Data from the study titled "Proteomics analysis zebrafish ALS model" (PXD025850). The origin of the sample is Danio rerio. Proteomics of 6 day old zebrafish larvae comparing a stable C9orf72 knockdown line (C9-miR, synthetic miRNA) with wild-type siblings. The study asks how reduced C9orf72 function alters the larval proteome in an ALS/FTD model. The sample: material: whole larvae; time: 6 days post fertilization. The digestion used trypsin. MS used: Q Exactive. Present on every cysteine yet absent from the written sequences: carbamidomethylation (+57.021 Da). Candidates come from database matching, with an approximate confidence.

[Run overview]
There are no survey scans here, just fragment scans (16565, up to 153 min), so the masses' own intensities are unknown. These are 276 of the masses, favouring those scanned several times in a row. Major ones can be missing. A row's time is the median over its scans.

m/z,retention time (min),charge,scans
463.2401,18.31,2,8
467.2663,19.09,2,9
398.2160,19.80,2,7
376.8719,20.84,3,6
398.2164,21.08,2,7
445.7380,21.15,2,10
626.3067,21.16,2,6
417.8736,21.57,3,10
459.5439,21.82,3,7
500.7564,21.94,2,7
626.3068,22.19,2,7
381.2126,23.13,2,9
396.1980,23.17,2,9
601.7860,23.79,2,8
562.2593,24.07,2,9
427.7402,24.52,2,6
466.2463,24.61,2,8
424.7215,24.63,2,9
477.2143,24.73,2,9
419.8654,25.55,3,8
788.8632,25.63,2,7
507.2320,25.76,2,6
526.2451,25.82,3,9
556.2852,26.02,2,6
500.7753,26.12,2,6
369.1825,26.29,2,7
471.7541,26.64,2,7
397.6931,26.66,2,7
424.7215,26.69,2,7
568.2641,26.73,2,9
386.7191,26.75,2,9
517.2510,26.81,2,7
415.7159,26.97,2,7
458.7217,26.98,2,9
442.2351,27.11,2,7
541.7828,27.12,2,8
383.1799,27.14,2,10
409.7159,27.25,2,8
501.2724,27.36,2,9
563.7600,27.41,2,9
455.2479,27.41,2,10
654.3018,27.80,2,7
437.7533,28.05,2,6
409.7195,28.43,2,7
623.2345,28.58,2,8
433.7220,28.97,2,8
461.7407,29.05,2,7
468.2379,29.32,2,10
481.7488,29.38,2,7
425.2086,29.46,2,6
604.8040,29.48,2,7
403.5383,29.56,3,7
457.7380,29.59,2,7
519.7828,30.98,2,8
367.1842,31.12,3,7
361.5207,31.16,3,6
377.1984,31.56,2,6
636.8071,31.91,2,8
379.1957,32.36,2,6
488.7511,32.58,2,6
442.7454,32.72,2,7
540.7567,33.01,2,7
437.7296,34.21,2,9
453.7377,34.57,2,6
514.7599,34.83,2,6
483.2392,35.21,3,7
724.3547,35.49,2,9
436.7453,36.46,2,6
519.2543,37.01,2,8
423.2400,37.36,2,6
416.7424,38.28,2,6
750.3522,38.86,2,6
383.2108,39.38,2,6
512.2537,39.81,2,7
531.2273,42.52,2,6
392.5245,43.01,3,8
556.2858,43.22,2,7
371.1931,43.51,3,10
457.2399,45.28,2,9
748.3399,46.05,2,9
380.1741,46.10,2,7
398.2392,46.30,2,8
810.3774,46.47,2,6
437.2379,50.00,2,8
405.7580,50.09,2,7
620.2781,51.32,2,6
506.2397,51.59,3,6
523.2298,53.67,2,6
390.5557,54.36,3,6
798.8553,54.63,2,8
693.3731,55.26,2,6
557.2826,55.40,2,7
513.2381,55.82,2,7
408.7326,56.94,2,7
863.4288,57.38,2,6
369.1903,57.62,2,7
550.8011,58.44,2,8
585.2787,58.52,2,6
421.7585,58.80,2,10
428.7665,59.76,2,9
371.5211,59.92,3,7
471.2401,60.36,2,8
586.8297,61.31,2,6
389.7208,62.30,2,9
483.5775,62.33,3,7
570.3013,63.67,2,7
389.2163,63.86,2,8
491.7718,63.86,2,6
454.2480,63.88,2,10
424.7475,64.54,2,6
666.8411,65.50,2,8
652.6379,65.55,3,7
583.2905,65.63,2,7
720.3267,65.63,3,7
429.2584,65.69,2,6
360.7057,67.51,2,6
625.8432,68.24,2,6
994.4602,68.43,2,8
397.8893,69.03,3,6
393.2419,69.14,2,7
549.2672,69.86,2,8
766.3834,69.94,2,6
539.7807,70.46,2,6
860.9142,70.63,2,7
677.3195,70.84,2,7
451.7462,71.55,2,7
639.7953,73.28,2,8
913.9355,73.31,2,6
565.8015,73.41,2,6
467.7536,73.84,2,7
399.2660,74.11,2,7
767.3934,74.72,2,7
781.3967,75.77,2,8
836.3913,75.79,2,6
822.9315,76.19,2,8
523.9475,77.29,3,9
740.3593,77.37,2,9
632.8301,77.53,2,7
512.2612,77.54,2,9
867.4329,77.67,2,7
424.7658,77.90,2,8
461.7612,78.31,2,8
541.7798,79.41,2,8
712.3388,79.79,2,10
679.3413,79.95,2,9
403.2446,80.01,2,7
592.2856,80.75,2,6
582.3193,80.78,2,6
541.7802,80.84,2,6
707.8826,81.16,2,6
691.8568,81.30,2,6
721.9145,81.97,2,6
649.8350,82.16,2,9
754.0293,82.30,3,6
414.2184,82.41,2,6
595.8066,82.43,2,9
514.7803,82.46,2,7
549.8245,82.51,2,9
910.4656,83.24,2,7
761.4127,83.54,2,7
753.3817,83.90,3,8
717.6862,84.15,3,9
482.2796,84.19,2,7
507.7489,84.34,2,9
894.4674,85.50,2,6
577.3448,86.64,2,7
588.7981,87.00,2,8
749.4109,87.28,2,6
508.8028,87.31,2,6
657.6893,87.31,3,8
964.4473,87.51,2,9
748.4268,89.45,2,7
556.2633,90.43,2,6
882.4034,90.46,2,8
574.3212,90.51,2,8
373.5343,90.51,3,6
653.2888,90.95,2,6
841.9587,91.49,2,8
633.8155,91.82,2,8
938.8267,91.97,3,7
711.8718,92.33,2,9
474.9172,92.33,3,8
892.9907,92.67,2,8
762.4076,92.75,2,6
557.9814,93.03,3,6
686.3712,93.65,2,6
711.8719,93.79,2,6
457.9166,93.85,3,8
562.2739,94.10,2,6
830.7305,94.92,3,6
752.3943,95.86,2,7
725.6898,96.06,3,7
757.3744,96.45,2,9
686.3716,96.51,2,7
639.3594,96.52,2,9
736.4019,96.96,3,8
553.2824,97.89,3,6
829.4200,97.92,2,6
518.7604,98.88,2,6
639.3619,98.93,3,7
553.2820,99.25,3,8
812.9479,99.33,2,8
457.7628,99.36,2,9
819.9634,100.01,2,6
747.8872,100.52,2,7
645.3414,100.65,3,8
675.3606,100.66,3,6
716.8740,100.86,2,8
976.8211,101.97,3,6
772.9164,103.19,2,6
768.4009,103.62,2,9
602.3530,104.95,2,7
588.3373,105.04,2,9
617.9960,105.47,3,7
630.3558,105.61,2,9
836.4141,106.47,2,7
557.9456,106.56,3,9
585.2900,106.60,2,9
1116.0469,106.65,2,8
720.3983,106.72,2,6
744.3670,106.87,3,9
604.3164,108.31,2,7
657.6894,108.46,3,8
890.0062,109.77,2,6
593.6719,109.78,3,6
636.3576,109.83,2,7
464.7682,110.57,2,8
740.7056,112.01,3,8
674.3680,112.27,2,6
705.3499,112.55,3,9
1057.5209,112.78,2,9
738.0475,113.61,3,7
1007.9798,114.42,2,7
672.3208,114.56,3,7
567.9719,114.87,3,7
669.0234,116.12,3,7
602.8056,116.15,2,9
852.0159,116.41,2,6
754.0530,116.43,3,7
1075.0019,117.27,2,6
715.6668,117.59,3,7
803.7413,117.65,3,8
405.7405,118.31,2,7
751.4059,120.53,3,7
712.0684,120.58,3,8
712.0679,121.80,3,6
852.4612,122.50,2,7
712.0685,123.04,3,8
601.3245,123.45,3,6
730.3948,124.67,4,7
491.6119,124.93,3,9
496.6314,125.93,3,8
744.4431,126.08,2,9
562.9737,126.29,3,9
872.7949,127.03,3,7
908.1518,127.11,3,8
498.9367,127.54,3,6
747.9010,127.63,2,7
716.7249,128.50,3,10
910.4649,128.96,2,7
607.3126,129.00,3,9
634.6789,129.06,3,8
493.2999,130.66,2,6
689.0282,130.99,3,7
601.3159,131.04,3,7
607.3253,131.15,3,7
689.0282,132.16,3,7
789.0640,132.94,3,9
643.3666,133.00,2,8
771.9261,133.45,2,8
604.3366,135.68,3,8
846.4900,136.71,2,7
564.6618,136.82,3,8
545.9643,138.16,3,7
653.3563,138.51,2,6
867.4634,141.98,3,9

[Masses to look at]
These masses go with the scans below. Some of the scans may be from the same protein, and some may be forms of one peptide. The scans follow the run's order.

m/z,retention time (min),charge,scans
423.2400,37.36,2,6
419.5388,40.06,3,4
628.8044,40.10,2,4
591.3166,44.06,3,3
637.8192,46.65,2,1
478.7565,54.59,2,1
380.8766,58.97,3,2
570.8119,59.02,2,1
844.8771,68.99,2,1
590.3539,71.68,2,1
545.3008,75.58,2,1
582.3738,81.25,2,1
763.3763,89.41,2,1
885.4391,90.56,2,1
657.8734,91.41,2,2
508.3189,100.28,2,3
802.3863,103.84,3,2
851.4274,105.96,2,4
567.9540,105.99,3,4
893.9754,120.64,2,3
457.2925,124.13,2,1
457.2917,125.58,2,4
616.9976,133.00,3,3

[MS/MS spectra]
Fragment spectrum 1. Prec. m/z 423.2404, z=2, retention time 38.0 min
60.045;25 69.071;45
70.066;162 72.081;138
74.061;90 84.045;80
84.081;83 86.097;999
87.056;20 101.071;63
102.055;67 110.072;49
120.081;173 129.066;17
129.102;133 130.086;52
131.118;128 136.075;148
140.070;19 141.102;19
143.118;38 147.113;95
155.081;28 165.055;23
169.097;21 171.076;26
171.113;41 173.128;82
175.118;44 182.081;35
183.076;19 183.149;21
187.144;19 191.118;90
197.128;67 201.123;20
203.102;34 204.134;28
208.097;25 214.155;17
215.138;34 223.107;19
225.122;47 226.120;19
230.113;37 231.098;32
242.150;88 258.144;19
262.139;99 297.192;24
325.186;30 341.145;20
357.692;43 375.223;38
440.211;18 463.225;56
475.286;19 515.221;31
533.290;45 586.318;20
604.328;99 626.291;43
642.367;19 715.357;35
Rank 1: IQAGTIDK (98%)
Protein: Lumican (lum, Q6IQQ7)
Annotated peaks: Imm-T at 74.061, Imm-Q-NH3 at 84.045, Imm-K-NH3 at 84.081, Imm-L/I at 86.097, Imm-Q at 101.071, internal AG at 129.066, y1-H2O at 129.102, y1-NH3 at 130.086, y1 at 147.113, internal TI-CO at 187.144, internal TI-H2O at 197.128, a2 at 214.155, internal TI at 215.138, b2-NH3 at 225.122, internal AGT at 230.113, b2 at 242.150, y5-H2O 2+ at 258.144, y2 at 262.139, y7-H2O 2+ at 357.692, y3 at 375.223, y5 at 533.290, y6-H2O at 586.318, y6 at 604.328, y7-NH3 at 715.357

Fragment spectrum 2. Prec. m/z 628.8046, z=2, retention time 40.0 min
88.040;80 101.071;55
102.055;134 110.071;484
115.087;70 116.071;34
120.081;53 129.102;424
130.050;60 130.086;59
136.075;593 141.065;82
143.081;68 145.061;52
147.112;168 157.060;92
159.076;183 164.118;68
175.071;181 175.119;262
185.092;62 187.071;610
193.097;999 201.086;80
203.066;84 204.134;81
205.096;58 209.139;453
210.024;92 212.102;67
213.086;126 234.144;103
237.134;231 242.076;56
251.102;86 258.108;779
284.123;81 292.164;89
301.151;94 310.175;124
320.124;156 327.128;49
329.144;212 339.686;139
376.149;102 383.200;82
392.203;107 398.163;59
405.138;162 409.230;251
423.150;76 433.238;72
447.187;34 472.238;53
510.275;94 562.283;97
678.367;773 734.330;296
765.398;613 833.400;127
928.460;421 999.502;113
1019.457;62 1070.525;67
Rank 1: GEAAYSPATPHR (99%)
Protein: Uncharacterized protein LOC641325 precursor (zgc:158580, A8E4Z6)
Annotated peaks: Imm-E at 102.055, Imm-H at 110.071, internal AA-CO at 115.087, Imm-Y at 136.075, internal AA at 143.081, a2 at 159.076, y1 at 175.119, internal SP at 185.092, b2 at 187.071, internal EA at 201.086, internal YS at 251.102, b3 at 258.108, a4 at 301.151, b4 at 329.144, y6 2+ at 339.686, y7 2+ at 383.200, y3-NH3 at 392.203, y3 at 409.230, y4 at 510.275, y6 at 678.367, y7 at 765.398, y8 at 928.460, y9 at 999.502, y10 at 1070.525

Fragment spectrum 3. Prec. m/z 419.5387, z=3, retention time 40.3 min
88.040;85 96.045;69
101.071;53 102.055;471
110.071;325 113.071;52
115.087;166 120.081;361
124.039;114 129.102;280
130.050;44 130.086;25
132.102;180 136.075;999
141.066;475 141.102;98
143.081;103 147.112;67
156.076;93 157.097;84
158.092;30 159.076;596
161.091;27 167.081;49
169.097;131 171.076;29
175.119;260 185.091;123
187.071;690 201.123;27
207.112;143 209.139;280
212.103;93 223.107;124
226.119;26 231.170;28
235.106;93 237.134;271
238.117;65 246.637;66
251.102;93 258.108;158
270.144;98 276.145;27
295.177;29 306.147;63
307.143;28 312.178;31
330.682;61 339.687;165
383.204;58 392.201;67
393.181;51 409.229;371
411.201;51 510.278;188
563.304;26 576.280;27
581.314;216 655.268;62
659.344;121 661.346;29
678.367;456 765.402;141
The same neutral mass as scan 2, at another charge and at about the same time. Recurring here: scan 2's b3, y1, y3, y4, y6, y6 2+, y7 and y7 2+.
Rank 1: GEAAYSPATPHR (99%)
Protein: Uncharacterized protein LOC641325 precursor (zgc:158580, A8E4Z6)
Annotated peaks: Imm-E at 102.055, Imm-H at 110.071, internal AA-CO at 115.087, Imm-Y at 136.075, internal PA-CO at 141.102, internal AA at 143.081, internal SP-CO at 157.097, y1-NH3 at 158.092, a2 at 159.076, internal SP-H2O at 167.081, internal PA at 169.097, y1 at 175.119, internal SP at 185.091, b2 at 187.071, internal AY-CO at 207.112, internal YS-CO at 223.107, internal AY at 235.106, y4-H2O 2+ at 246.637, internal YS at 251.102, b3 at 258.108, internal PAT at 270.144, internal AAY at 306.147, y2 at 312.178, y6-H2O 2+ at 330.682, y6 2+ at 339.687, y7 2+ at 383.204, y3-NH3 at 392.201, y3 at 409.229, y4 at 510.278, y5-H2O at 563.304, y5 at 581.314, y6-NH3 at 661.346, y6 at 678.367, y7 at 765.402

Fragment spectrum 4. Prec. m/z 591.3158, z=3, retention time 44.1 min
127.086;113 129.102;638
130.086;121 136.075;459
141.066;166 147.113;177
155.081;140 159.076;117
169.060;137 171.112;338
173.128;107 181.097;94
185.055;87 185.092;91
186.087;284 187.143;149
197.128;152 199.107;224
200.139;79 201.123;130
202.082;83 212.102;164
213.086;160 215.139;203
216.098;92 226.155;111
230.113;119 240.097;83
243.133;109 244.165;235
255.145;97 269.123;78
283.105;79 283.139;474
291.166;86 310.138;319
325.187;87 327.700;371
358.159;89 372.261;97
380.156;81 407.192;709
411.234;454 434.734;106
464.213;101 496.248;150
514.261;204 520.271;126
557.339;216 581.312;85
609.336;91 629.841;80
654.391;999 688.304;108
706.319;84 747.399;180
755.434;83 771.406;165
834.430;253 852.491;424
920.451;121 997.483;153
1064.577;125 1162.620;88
Rank 1: LTQGGGPPPDPTPGGAKPK (99%)
Protein: Reticulon (rtn2a, A0A8M2B4B6)
Annotated peaks: y1-H2O at 129.102, y1-NH3 at 130.086, y1 at 147.113, internal GGA at 186.087, a2 at 187.143, b2-H2O at 197.128, internal GGP at 212.102, b2 at 215.139, y2-H2O at 226.155, y2 at 244.165, internal GGGP at 269.123, internal PGGA at 283.139, internal PPD at 310.138, b3-H2O at 325.187, y7 2+ at 327.700, y3 at 372.261, internal PPPD at 407.192, internal PGGAK at 411.234, b6-H2O at 496.248, b6 at 514.261, y6 at 557.339, y12 2+ at 581.312, y13 2+ at 629.841, y7 at 654.391, y8 at 755.434, y9 at 852.491, b10 at 920.451, y11 at 1064.577

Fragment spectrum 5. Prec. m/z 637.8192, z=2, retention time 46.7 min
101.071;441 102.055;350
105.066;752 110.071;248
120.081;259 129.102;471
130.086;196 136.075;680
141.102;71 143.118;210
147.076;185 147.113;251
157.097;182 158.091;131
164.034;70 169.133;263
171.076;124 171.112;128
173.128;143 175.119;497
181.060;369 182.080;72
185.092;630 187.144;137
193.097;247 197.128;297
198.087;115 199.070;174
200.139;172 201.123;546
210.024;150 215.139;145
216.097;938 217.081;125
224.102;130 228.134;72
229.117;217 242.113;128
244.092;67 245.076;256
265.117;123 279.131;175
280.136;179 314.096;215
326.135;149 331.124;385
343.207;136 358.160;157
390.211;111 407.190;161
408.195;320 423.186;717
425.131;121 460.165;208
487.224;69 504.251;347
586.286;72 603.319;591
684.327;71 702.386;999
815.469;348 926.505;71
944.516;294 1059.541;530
Rank 1: SQDEIVVNSQR (99%)
Protein: Collagen alpha-1(XII) chain (col12a1b, A0A8M6YUY1)
Annotated peaks: Imm-Q at 101.071, Imm-E at 102.055, y1-NH3 at 158.091, y1 at 175.119, b2-H2O at 198.087, b2-NH3 at 199.070, b2 at 216.097, b3-NH3 at 314.096, b3 at 331.124, internal DEI at 358.160, y3 at 390.211, b4 at 460.165, y4-NH3 at 487.224, y4 at 504.251, y5 at 603.319, y6 at 702.386, y7 at 815.469, y8-H2O at 926.505, y8 at 944.516, y9 at 1059.541

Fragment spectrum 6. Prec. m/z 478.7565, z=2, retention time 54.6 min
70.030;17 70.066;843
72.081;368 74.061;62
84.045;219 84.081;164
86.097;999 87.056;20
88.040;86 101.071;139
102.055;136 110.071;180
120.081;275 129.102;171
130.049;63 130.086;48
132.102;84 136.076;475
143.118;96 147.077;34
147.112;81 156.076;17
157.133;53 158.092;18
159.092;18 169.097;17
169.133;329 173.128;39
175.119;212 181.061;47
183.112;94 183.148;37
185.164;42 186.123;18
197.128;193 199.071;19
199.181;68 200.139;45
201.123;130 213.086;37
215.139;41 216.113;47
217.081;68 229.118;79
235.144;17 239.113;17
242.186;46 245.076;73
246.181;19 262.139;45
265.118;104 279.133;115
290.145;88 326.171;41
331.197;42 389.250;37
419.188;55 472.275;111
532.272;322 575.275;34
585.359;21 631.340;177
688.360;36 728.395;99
Rank 1: LDPVIEDR (99%)
Protein: creatine kinase (ckbb, Q8AY63)
Annotated peaks: Imm-P at 70.066, Imm-V at 72.081, Imm-E-H2O at 84.045, Imm-L/I at 86.097, Imm-D at 88.040, Imm-E at 102.055, y1-NH3 at 158.092, internal PV-CO at 169.133, y1 at 175.119, internal PV at 197.128, a2 at 201.123, internal DP at 213.086, internal ED-CO at 217.081, b2 at 229.118, internal ED at 245.076, y2 at 290.145, b3 at 326.171, y3 at 419.188, y4 at 532.272, y5 at 631.340, y6 at 728.395

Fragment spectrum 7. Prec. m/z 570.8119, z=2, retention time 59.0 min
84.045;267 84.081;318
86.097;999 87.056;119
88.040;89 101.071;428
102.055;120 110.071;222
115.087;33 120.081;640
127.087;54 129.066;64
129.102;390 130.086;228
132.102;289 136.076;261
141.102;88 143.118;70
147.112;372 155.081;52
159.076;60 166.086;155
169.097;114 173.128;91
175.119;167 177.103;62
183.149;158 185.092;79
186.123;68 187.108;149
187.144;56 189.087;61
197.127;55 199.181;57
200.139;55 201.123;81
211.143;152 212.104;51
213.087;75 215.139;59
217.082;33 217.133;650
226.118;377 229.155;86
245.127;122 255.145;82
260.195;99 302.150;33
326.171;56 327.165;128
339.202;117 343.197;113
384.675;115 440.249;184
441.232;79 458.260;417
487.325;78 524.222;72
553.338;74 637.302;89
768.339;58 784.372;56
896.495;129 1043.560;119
Rank 1: PFGNTHNLLK (99%)
Protein: creatine kinase (ckbb, Q8AY63)
Annotated peaks: Imm-K-NH3 at 84.081, Imm-L/I at 86.097, Imm-N at 87.056, Imm-H at 110.071, Imm-F at 120.081, y1-H2O at 129.102, y1-NH3 at 130.086, y1 at 147.112, a2 at 217.133, b2 at 245.127, y2 at 260.195, b3 at 302.150, b7 2+ at 384.675, y4 at 487.325, b7 at 768.339, y8 at 896.495, y9 at 1043.560

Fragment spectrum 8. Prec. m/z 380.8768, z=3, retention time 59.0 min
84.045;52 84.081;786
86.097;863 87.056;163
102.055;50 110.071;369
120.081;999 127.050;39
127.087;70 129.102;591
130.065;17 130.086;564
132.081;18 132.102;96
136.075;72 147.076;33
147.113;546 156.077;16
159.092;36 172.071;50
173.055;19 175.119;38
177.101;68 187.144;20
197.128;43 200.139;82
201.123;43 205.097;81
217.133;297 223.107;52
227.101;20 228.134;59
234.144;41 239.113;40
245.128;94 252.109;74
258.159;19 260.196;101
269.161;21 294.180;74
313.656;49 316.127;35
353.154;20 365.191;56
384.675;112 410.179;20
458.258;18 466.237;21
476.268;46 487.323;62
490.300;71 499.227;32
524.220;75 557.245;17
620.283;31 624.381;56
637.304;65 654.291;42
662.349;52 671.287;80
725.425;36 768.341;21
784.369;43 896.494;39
Same neutral mass as scan 7, at another charge and at about the same time. The peaks in common include scan 7's b2, b7, b7 2+, y1, y2, y4 and y8.
Rank 1: PFGNTHNLLK (99%)
Protein: creatine kinase (ckbb, Q8AY63)
Annotated peaks: Imm-K-NH3 at 84.081, Imm-L/I at 86.097, Imm-N at 87.056, Imm-H at 110.071, Imm-F at 120.081, y1-H2O at 129.102, y1-NH3 at 130.086, y1 at 147.113, internal GN at 172.071, internal FG-CO at 177.101, y3 2+ at 187.144, internal NL-CO at 200.139, internal FG at 205.097, a2 at 217.133, internal NL at 228.134, internal TH at 239.113, b2 at 245.128, internal HN at 252.109, y2 at 260.196, internal NTH at 353.154, internal HNL at 365.191, b7 2+ at 384.675, internal GNTH at 410.179, internal THNL at 466.237, y4 at 487.323, b5-H2O at 499.227, y5 at 624.381, y6 at 725.425, b7 at 768.341, y8 at 896.494

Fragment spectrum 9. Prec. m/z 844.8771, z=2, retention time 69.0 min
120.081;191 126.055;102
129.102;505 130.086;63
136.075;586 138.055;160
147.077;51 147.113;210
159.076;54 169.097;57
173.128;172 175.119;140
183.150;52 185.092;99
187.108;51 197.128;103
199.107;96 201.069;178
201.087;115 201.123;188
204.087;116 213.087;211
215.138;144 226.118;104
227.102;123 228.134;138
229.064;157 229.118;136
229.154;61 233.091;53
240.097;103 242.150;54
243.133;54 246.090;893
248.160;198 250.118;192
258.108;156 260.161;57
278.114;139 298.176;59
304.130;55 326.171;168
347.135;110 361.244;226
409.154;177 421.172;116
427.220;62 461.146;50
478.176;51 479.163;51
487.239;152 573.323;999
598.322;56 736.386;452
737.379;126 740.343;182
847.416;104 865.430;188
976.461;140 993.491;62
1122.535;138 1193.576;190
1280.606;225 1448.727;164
Rank 1: MNYSAEQEYPDLTK (99%)
Protein: creatine kinase (ckbb, Q8AY63)
Annotated peaks: y1-H2O at 129.102, y1-NH3 at 130.086, Imm-Y at 136.075, y1 at 147.113, internal SA at 159.076, internal PD-CO at 185.092, internal LT-H2O at 197.128, internal AE at 201.087, internal DL-CO at 201.123, internal PD at 213.087, internal LT at 215.138, b2-NH3 at 229.064, internal DL at 229.118, internal EQ-H2O at 240.097, b2 at 246.090, y2 at 248.160, internal NY-CO at 250.118, internal EQ at 258.108, internal NY at 278.114, internal PDL at 326.171, y3 at 361.244, b3 at 409.154, internal QEY at 421.172, internal PDLT at 427.220, b4-H2O at 478.176, b4-NH3 at 479.163, y5 at 573.323, y6 at 736.386, y7-H2O at 847.416, y7 at 865.430, y8-NH3 at 976.461, y8 at 993.491, y9 at 1122.535, y10 at 1193.576, y11 at 1280.606

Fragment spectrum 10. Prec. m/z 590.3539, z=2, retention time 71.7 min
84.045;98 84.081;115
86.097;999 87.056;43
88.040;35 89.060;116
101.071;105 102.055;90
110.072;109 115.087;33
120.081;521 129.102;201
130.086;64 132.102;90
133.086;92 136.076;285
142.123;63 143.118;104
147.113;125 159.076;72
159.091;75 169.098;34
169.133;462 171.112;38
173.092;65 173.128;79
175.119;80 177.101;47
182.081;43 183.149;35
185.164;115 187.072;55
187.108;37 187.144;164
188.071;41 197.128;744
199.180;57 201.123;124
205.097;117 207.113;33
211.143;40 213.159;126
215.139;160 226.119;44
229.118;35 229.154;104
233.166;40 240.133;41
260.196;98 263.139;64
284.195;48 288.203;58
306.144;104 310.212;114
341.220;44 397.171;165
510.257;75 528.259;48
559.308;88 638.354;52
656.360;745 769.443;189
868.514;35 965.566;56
Rank 1: ITPVLPPSDIK (99%)
Protein: a variant or close relative of Uncharacterized protein LOC641325 precursor (zgc:158580, A8E4Z6)
Annotated peaks: Imm-K-NH3 at 84.081, Imm-L/I at 86.097, Imm-D at 88.040, y1-H2O at 129.102, y1-NH3 at 130.086, y1 at 147.113, internal LP-CO at 183.149, internal VL-CO at 185.164, a2 at 187.144, b2-H2O at 197.128, internal DI-CO at 201.123, internal LP at 211.143, internal VL at 213.159, b2 at 215.139, internal DI at 229.118, y2 at 260.196, a3 at 284.195, internal PVL at 310.212, internal PPSD at 397.171, internal PPSDI at 510.257, y5 at 559.308, y6-H2O at 638.354, y6 at 656.360, y7 at 769.443, y8 at 868.514, y9 at 965.566

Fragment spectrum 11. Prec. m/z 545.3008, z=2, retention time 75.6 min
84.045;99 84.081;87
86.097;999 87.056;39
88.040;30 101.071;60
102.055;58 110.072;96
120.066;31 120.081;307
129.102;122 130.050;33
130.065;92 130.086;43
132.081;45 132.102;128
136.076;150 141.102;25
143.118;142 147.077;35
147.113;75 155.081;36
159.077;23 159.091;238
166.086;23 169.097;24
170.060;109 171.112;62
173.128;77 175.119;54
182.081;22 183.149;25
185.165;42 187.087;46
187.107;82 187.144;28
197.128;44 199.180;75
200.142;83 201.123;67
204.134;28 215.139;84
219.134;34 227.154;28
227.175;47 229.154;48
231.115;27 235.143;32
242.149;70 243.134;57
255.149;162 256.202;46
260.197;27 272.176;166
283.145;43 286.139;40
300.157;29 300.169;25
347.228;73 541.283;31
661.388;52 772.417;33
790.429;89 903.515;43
Rank 1: WLESGAVSLK (99%)
Protein: Inactive tyrosine-protein kinase 7a (ptk7a, Q502I0)
Annotated peaks: Imm-E-H2O at 84.045, Imm-K-NH3 at 84.081, Imm-L/I at 86.097, Imm-E at 102.055, y1-H2O at 129.102, y1-NH3 at 130.086, y1 at 147.113, Imm-W at 159.091, y2 at 260.197, a2 at 272.176, b2 at 300.169, y3 at 347.228, y7 at 661.388, y8-H2O at 772.417, y8 at 790.429, y9 at 903.515

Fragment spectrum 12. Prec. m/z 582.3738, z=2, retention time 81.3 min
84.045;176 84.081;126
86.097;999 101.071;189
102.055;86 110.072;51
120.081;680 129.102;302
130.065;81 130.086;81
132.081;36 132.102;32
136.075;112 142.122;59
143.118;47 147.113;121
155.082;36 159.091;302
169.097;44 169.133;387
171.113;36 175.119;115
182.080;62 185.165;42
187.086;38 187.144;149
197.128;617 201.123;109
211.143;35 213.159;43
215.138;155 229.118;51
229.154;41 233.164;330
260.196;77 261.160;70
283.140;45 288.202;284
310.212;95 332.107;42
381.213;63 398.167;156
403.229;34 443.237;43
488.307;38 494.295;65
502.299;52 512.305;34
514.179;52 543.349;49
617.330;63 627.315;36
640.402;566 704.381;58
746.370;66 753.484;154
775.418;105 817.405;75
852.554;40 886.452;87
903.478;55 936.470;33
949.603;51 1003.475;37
Rank 1: ITPVIPPSVIK (99%)
Protein: Uncharacterized protein LOC641325 precursor (zgc:158580, A8E4Z6)
Annotated peaks: Imm-K-NH3 at 84.081, Imm-L/I at 86.097, y1-H2O at 129.102, y1-NH3 at 130.086, y1 at 147.113, a2 at 187.144, b2-H2O at 197.128, b2 at 215.138, y2 at 260.196, internal PVI at 310.212, internal PPSV at 381.213, internal PPSVI at 494.295, y5 at 543.349, y6 at 640.402, y7 at 753.484, y8 at 852.554, y9 at 949.603
Further peaks fit a co-eluting peptide: FLQASEDLLK, 2+, precursor 582.32. Ions: b2 at 261.160, y4 at 488.307, y6 at 704.381, y7 at 775.418, y8 at 903.478

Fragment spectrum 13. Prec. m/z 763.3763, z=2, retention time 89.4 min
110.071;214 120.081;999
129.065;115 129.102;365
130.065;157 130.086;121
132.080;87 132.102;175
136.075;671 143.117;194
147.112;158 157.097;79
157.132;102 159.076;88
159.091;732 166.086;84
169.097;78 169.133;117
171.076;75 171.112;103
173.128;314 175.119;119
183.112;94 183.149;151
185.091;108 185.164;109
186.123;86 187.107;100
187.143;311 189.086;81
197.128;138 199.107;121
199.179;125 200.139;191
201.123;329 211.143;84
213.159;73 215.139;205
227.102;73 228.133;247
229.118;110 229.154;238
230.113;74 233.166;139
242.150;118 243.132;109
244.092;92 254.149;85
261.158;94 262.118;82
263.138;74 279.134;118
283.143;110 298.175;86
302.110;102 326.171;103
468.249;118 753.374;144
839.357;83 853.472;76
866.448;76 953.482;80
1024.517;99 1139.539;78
Rank 1: VTWDASIGEVTGYK (90%)
Protein: Collagen alpha-1(XII) chain (col12a1b, A0A8M6YUY1)
Annotated peaks: y1-H2O at 129.102, y1-NH3 at 130.086, Imm-Y at 136.075, y1 at 147.112, Imm-W at 159.091, a2 at 173.128, b2-H2O at 183.112, b2 at 201.123, y4 at 468.249, y7 at 753.374, y8 at 866.448, y9 at 953.482, y10 at 1024.517, y11 at 1139.539

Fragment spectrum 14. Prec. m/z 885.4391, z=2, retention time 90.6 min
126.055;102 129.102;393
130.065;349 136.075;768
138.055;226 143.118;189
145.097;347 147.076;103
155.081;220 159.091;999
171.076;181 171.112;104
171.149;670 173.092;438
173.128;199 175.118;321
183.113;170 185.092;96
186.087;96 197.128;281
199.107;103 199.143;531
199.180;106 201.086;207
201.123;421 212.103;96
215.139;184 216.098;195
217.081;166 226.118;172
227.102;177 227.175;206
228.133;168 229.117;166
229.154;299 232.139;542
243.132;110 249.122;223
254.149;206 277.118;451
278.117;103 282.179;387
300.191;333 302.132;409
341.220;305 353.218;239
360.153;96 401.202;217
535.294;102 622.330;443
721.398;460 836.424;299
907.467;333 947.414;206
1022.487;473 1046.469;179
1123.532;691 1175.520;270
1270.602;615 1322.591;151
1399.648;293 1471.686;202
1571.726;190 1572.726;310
Rank 1: VVTAEFTDADVSGFVGR (99%)
Protein: Migration and invasion enhancer 1 (selenow2a, Q802F5)
Annotated peaks: a2 at 171.149, y1 at 175.118, b2 at 199.143, y2 at 232.139, b3-H2O at 282.179, b3 at 300.191, internal TAE at 302.132, b4-H2O at 353.218, internal VTAE at 401.202, y5 at 535.294, y6 at 622.330, y7 at 721.398, y8 at 836.424, y9 at 907.467, y10 at 1022.487, y11 at 1123.532, y12 at 1270.602, y13 at 1399.648, y15 at 1571.726, y15 13C at 1572.726

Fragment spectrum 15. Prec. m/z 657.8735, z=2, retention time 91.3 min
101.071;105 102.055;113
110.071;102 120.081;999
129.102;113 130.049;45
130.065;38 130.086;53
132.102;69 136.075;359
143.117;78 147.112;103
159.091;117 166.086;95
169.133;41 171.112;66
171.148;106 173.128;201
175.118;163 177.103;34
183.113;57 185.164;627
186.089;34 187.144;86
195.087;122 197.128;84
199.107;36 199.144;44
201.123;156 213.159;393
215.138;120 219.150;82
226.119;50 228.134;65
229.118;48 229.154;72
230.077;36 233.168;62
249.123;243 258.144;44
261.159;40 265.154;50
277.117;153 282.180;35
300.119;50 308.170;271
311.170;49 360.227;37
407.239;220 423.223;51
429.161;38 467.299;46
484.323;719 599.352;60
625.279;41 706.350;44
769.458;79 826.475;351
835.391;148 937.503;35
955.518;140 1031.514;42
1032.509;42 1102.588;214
Rank 1: VIFEGGIDPVLR (99%)
Protein: Eosinophil peroxidase isoform 1 precursor (mpx, A0A8M1P4H4)
Annotated peaks: Imm-E at 102.055, Imm-F at 120.081, internal GI-CO at 143.117, internal PV-CO at 169.133, internal GI at 171.112, y1 at 175.118, a2 at 185.164, internal PV at 197.128, internal ID-CO at 201.123, b2 at 213.159, internal GGI at 228.134, internal ID at 229.118, internal FE-CO at 249.123, internal IF at 261.159, internal FE at 277.117, b3 at 360.227, y4-NH3 at 467.299, y4 at 484.323, y5 at 599.352, y7 at 769.458, y8 at 826.475, y9-H2O at 937.503, y9 at 955.518, y10 at 1102.588

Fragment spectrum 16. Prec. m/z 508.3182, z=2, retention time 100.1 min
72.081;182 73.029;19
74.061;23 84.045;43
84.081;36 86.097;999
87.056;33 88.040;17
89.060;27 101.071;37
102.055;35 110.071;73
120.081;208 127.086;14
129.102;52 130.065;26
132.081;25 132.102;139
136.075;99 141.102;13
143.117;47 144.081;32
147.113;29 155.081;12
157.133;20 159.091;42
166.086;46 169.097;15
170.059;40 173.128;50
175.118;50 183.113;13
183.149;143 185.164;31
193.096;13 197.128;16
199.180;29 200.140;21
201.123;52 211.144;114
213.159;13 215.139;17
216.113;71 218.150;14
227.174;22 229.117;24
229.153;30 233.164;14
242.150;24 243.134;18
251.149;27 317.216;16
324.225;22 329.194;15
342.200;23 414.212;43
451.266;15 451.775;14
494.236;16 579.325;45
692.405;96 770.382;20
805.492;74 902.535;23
Rank 1: LPLLQYLR (99%)
Protein: Lumican (lum, Q6IQQ7)
Annotated peaks: Imm-Q-NH3 at 84.045, Imm-L/I at 86.097, Imm-Q at 101.071, Imm-Y at 136.075, y1 at 175.118, a2 at 183.149, internal LL-CO at 199.180, b2 at 211.144, internal LL at 227.174, internal LQ at 242.150, b3 at 324.225, y3 at 451.266, y7 2+ at 451.775, y4 at 579.325, y5 at 692.405, y6 at 805.492, y7 at 902.535

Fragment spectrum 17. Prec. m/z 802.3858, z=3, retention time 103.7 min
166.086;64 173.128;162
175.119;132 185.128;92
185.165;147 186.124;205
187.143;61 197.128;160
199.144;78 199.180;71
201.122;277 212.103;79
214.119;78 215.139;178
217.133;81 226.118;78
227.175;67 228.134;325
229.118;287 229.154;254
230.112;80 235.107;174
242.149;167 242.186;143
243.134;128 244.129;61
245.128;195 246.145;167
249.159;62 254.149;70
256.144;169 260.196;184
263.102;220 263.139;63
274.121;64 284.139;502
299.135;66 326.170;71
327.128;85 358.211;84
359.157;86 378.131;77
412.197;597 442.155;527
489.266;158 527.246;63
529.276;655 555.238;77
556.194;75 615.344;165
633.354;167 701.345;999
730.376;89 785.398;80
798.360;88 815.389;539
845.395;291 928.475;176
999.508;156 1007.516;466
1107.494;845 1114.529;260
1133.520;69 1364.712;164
Rank 1: KTQSGLDDFDLADALNPDNDIK (99%)
Protein: CD99 antigen-like protein 2 (cd99l2, A0A1D5NSB9)
Annotated peaks: b4-H2O 2+ at 214.119, y2-H2O at 242.186, y2 at 260.196, internal NPD at 327.128, b3 at 358.211, internal DDF at 378.131, internal PDND at 442.155, y4 at 489.266, internal PDNDI at 555.238, b6 at 615.344, y6 at 701.345, b7 at 730.376, y7-NH3 at 798.360, y7 at 815.389, b8 at 845.395, y8 at 928.475, y9 at 999.508, b10 at 1107.494, y10 at 1114.529

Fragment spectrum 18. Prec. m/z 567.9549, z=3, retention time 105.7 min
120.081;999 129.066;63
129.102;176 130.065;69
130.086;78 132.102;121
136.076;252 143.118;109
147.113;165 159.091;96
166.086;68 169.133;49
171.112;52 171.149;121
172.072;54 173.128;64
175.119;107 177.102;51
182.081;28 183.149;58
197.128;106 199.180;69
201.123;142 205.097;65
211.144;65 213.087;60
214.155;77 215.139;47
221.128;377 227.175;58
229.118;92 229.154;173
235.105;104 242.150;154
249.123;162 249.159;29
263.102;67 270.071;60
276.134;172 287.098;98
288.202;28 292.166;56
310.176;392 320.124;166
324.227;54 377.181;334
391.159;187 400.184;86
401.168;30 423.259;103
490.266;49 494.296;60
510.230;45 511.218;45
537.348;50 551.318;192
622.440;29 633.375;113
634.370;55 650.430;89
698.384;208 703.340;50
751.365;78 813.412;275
Rank 1: TFQIGNDLDFGAIYK (99%)
Protein: Uncharacterized protein LOC641325 precursor (zgc:158580, A8E4Z6)
Annotated peaks: Imm-F at 120.081, internal GA at 129.066, y1-H2O at 129.102, y1-NH3 at 130.086, Imm-Y at 136.076, internal IG-CO at 143.118, y1 at 147.113, internal IG at 171.112, internal GN at 172.072, internal FG-CO at 177.102, internal DL-CO at 201.123, internal FG at 205.097, internal QI-CO at 214.155, a2 at 221.128, internal DL at 229.118, internal DF-CO at 235.105, internal QI at 242.150, b2 at 249.123, internal DF at 263.102, internal FQ at 276.134, internal GND at 287.098, y2-H2O at 292.166, y2 at 310.176, internal DFG at 320.124, b3 at 377.181, internal DFGA at 391.159, internal IGND at 400.184, y3 at 423.259, b4 at 490.266, y4 at 494.296, y5 at 551.318, y6 at 698.384, y7 at 813.412

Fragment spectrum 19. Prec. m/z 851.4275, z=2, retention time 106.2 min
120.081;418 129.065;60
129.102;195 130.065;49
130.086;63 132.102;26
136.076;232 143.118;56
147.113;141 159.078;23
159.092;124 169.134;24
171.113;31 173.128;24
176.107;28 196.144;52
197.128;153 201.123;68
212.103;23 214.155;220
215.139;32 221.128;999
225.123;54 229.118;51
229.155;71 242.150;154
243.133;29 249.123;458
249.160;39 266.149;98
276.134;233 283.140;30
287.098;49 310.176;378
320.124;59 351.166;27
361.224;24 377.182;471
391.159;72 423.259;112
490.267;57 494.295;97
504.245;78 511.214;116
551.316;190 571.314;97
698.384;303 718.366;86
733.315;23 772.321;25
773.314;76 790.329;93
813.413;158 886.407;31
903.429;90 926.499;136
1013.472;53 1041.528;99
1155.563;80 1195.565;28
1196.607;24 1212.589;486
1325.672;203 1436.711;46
Same neutral mass as scan 18, in a different charge state and at about the same time. The peaks in common include that scan's b4, y1, y2, y3, y4, y5, y6 and y7.
Rank 1: TFQIGNDLDFGAIYK (99%)
Protein: Uncharacterized protein LOC641325 precursor (zgc:158580, A8E4Z6)
Annotated peaks: Imm-F at 120.081, internal GA at 129.065, y1-H2O at 129.102, y1-NH3 at 130.086, Imm-Y at 136.076, internal IG-CO at 143.118, y1 at 147.113, internal IG at 171.113, internal DL-CO at 201.123, internal QI-CO at 214.155, a2 at 221.128, internal DL at 229.118, internal QI at 242.150, b2 at 249.123, internal FQ at 276.134, internal GND at 287.098, y2 at 310.176, internal DFG at 320.124, b3 at 377.182, internal DFGA at 391.159, y3 at 423.259, b4 at 490.267, y4 at 494.295, y5 at 551.316, y6 at 698.384, y13-H2O 2+ at 718.366, y7 at 813.413, y8 at 926.499, y9 at 1041.528, y10 at 1155.563, y11-NH3 at 1195.565, y11 at 1212.589, y12 at 1325.672, y13-NH3 at 1436.711

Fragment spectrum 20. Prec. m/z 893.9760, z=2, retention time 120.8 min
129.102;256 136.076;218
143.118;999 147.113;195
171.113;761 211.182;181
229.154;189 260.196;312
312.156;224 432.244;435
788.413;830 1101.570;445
Rank 1: GIESLSVEALGALDGDLK (90%)
Protein: creatine kinase (ckbb, Q8AY63)
Annotated peaks: y1-H2O at 129.102, a2 at 143.118, y1 at 147.113, b2 at 171.113, y2 at 260.196, y4 at 432.244, y8 at 788.413, y11 at 1101.570

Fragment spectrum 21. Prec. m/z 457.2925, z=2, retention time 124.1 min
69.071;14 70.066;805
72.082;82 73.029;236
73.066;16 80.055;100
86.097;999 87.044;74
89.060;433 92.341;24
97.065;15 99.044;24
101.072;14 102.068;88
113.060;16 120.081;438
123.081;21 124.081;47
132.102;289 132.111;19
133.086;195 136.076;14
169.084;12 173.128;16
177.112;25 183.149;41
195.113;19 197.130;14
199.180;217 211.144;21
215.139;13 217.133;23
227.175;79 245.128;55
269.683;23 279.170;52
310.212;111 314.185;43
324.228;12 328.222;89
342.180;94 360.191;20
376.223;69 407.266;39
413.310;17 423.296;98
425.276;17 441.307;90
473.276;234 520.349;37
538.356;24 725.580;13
Rank 1: TLLLIQGR (70%)
Protein: Endoplasmic reticulum-Golgi intermediate compartment protein 2 (ergic2, Q7T2D4), if the peptide is right
Annotated peaks: Imm-L/I at 86.097, Imm-Q at 101.072, b2-H2O at 197.130, b2 at 215.139, b3-H2O at 310.212, b3 at 328.222, a4 at 413.310, b4-H2O at 423.296, b4 at 441.307, y4 at 473.276

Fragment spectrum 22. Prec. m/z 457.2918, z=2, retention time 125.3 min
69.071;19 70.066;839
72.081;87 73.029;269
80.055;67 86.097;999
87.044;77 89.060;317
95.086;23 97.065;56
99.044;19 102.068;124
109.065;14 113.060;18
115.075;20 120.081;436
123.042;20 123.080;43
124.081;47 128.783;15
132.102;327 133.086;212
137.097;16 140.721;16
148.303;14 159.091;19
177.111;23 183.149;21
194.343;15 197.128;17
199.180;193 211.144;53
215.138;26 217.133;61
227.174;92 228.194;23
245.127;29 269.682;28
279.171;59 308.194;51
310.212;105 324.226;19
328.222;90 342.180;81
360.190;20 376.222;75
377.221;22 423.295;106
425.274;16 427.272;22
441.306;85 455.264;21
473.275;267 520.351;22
Rank 1: TLLLIQGR (60%)
Protein: Endoplasmic reticulum-Golgi intermediate compartment protein 2 (ergic2, Q7T2D4), if the peptide is right
Annotated peaks: Imm-L/I at 86.097, b2-H2O at 197.128, b2 at 215.138, b3-H2O at 310.212, b3 at 328.222, b4-H2O at 423.295, b4 at 441.306, y4 at 473.275

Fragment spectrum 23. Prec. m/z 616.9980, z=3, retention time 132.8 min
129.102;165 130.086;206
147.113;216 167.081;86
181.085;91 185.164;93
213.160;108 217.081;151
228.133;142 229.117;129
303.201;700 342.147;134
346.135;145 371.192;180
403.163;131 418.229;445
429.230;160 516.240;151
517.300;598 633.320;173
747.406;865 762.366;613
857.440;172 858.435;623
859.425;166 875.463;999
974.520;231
Rank 1: LGFSEVELVQMVVDGVK (99%)
Protein: creatine kinase (ckbb, Q8AY63)
Annotated peaks: y1-H2O at 129.102, y1-NH3 at 130.086, y1 at 147.113, internal LV-CO at 185.164, internal LV at 213.160, internal SE at 217.081, internal VQ at 228.133, internal EV at 229.117, y3 at 303.201, internal VVDG at 371.192, y4 at 418.229, y8-H2O 2+ at 429.230, b5-H2O at 516.240, y5 at 517.300, b6 at 633.320, y7 at 747.406, b7 at 762.366, b8-H2O at 857.440, y8-NH3 at 858.435, b8 at 875.463, b9 at 974.520

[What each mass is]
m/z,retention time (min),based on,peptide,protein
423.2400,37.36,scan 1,IQAGTIDK,lum
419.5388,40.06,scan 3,GEAAYSPATPHR,Uncharacterized protein LOC641325 precursor (A8E4Z6)
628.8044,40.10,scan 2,GEAAYSPATPHR,Uncharacterized protein LOC641325 precursor (A8E4Z6)
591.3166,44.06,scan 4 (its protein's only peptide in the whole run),LTQGGGPPPDPTPGGAKPK,rtn2a (rests on one peptide)
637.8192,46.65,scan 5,SQDEIVVNSQR,col12a1b
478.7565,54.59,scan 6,LDPVIEDR,ckbb
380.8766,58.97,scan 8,PFGNTHNLLK,ckbb
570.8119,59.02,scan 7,PFGNTHNLLK,ckbb
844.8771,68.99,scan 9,MNYSAEQEYPDLTK,ckbb
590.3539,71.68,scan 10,ITPVLPPSDIK,a variant or close relative of Uncharacterized protein LOC641325 precursor (A8E4Z6)
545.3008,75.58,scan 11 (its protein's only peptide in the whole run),WLESGAVSLK,ptk7a (rests on one peptide)
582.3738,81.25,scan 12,ITPVIPPSVIK,Uncharacterized protein LOC641325 precursor (A8E4Z6)
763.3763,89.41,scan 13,VTWDASIGEVTGYK,col12a1b
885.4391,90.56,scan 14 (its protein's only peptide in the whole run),VVTAEFTDADVSGFVGR,selenow2a (rests on one peptide)
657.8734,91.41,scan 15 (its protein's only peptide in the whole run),VIFEGGIDPVLR,mpx (rests on one peptide)
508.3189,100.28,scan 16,LPLLQYLR,lum
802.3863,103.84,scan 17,KTQSGLDDFDLADALNPDNDIK,cd99l2
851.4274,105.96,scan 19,TFQIGNDLDFGAIYK,Uncharacterized protein LOC641325 precursor (A8E4Z6)
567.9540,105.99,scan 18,TFQIGNDLDFGAIYK,Uncharacterized protein LOC641325 precursor (A8E4Z6)
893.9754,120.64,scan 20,GIESLSVEALGALDGDLK,ckbb
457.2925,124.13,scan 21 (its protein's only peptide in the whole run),TLLLIQGR (uncertain),"ergic2, if the peptide is right (rests on one peptide)"
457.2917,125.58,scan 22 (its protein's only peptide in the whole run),TLLLIQGR (uncertain),"ergic2, if the peptide is right (rests on one peptide)"
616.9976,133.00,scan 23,LGFSEVELVQMVVDGVK,ckbb

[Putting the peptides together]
- Scans 1 and 16: 2 peptides of Lumican (lum, Q6IQQ7). These scans cover residues 111-118 and 234-241 of its 344 residues.
- Scans 2, 3, 10, 12, 18 and 19: 4 peptides of Uncharacterized protein LOC641325 precursor (zgc:158580, A8E4Z6) or of its close relatives.
- Scans 5 and 13: 2 peptides of Collagen alpha-1(XII) chain (col12a1b, A0A8M6YUY1). These scans cover residues 350-363 and 1313-1323 of its 3653 residues.
- Scans 6, 7, 8, 9, 20 and 23: 5 peptides of creatine kinase (ckbb, Q8AY63). These scans cover residues 2-25, 89-96, 153-170 and 342-358 of its 381 residues.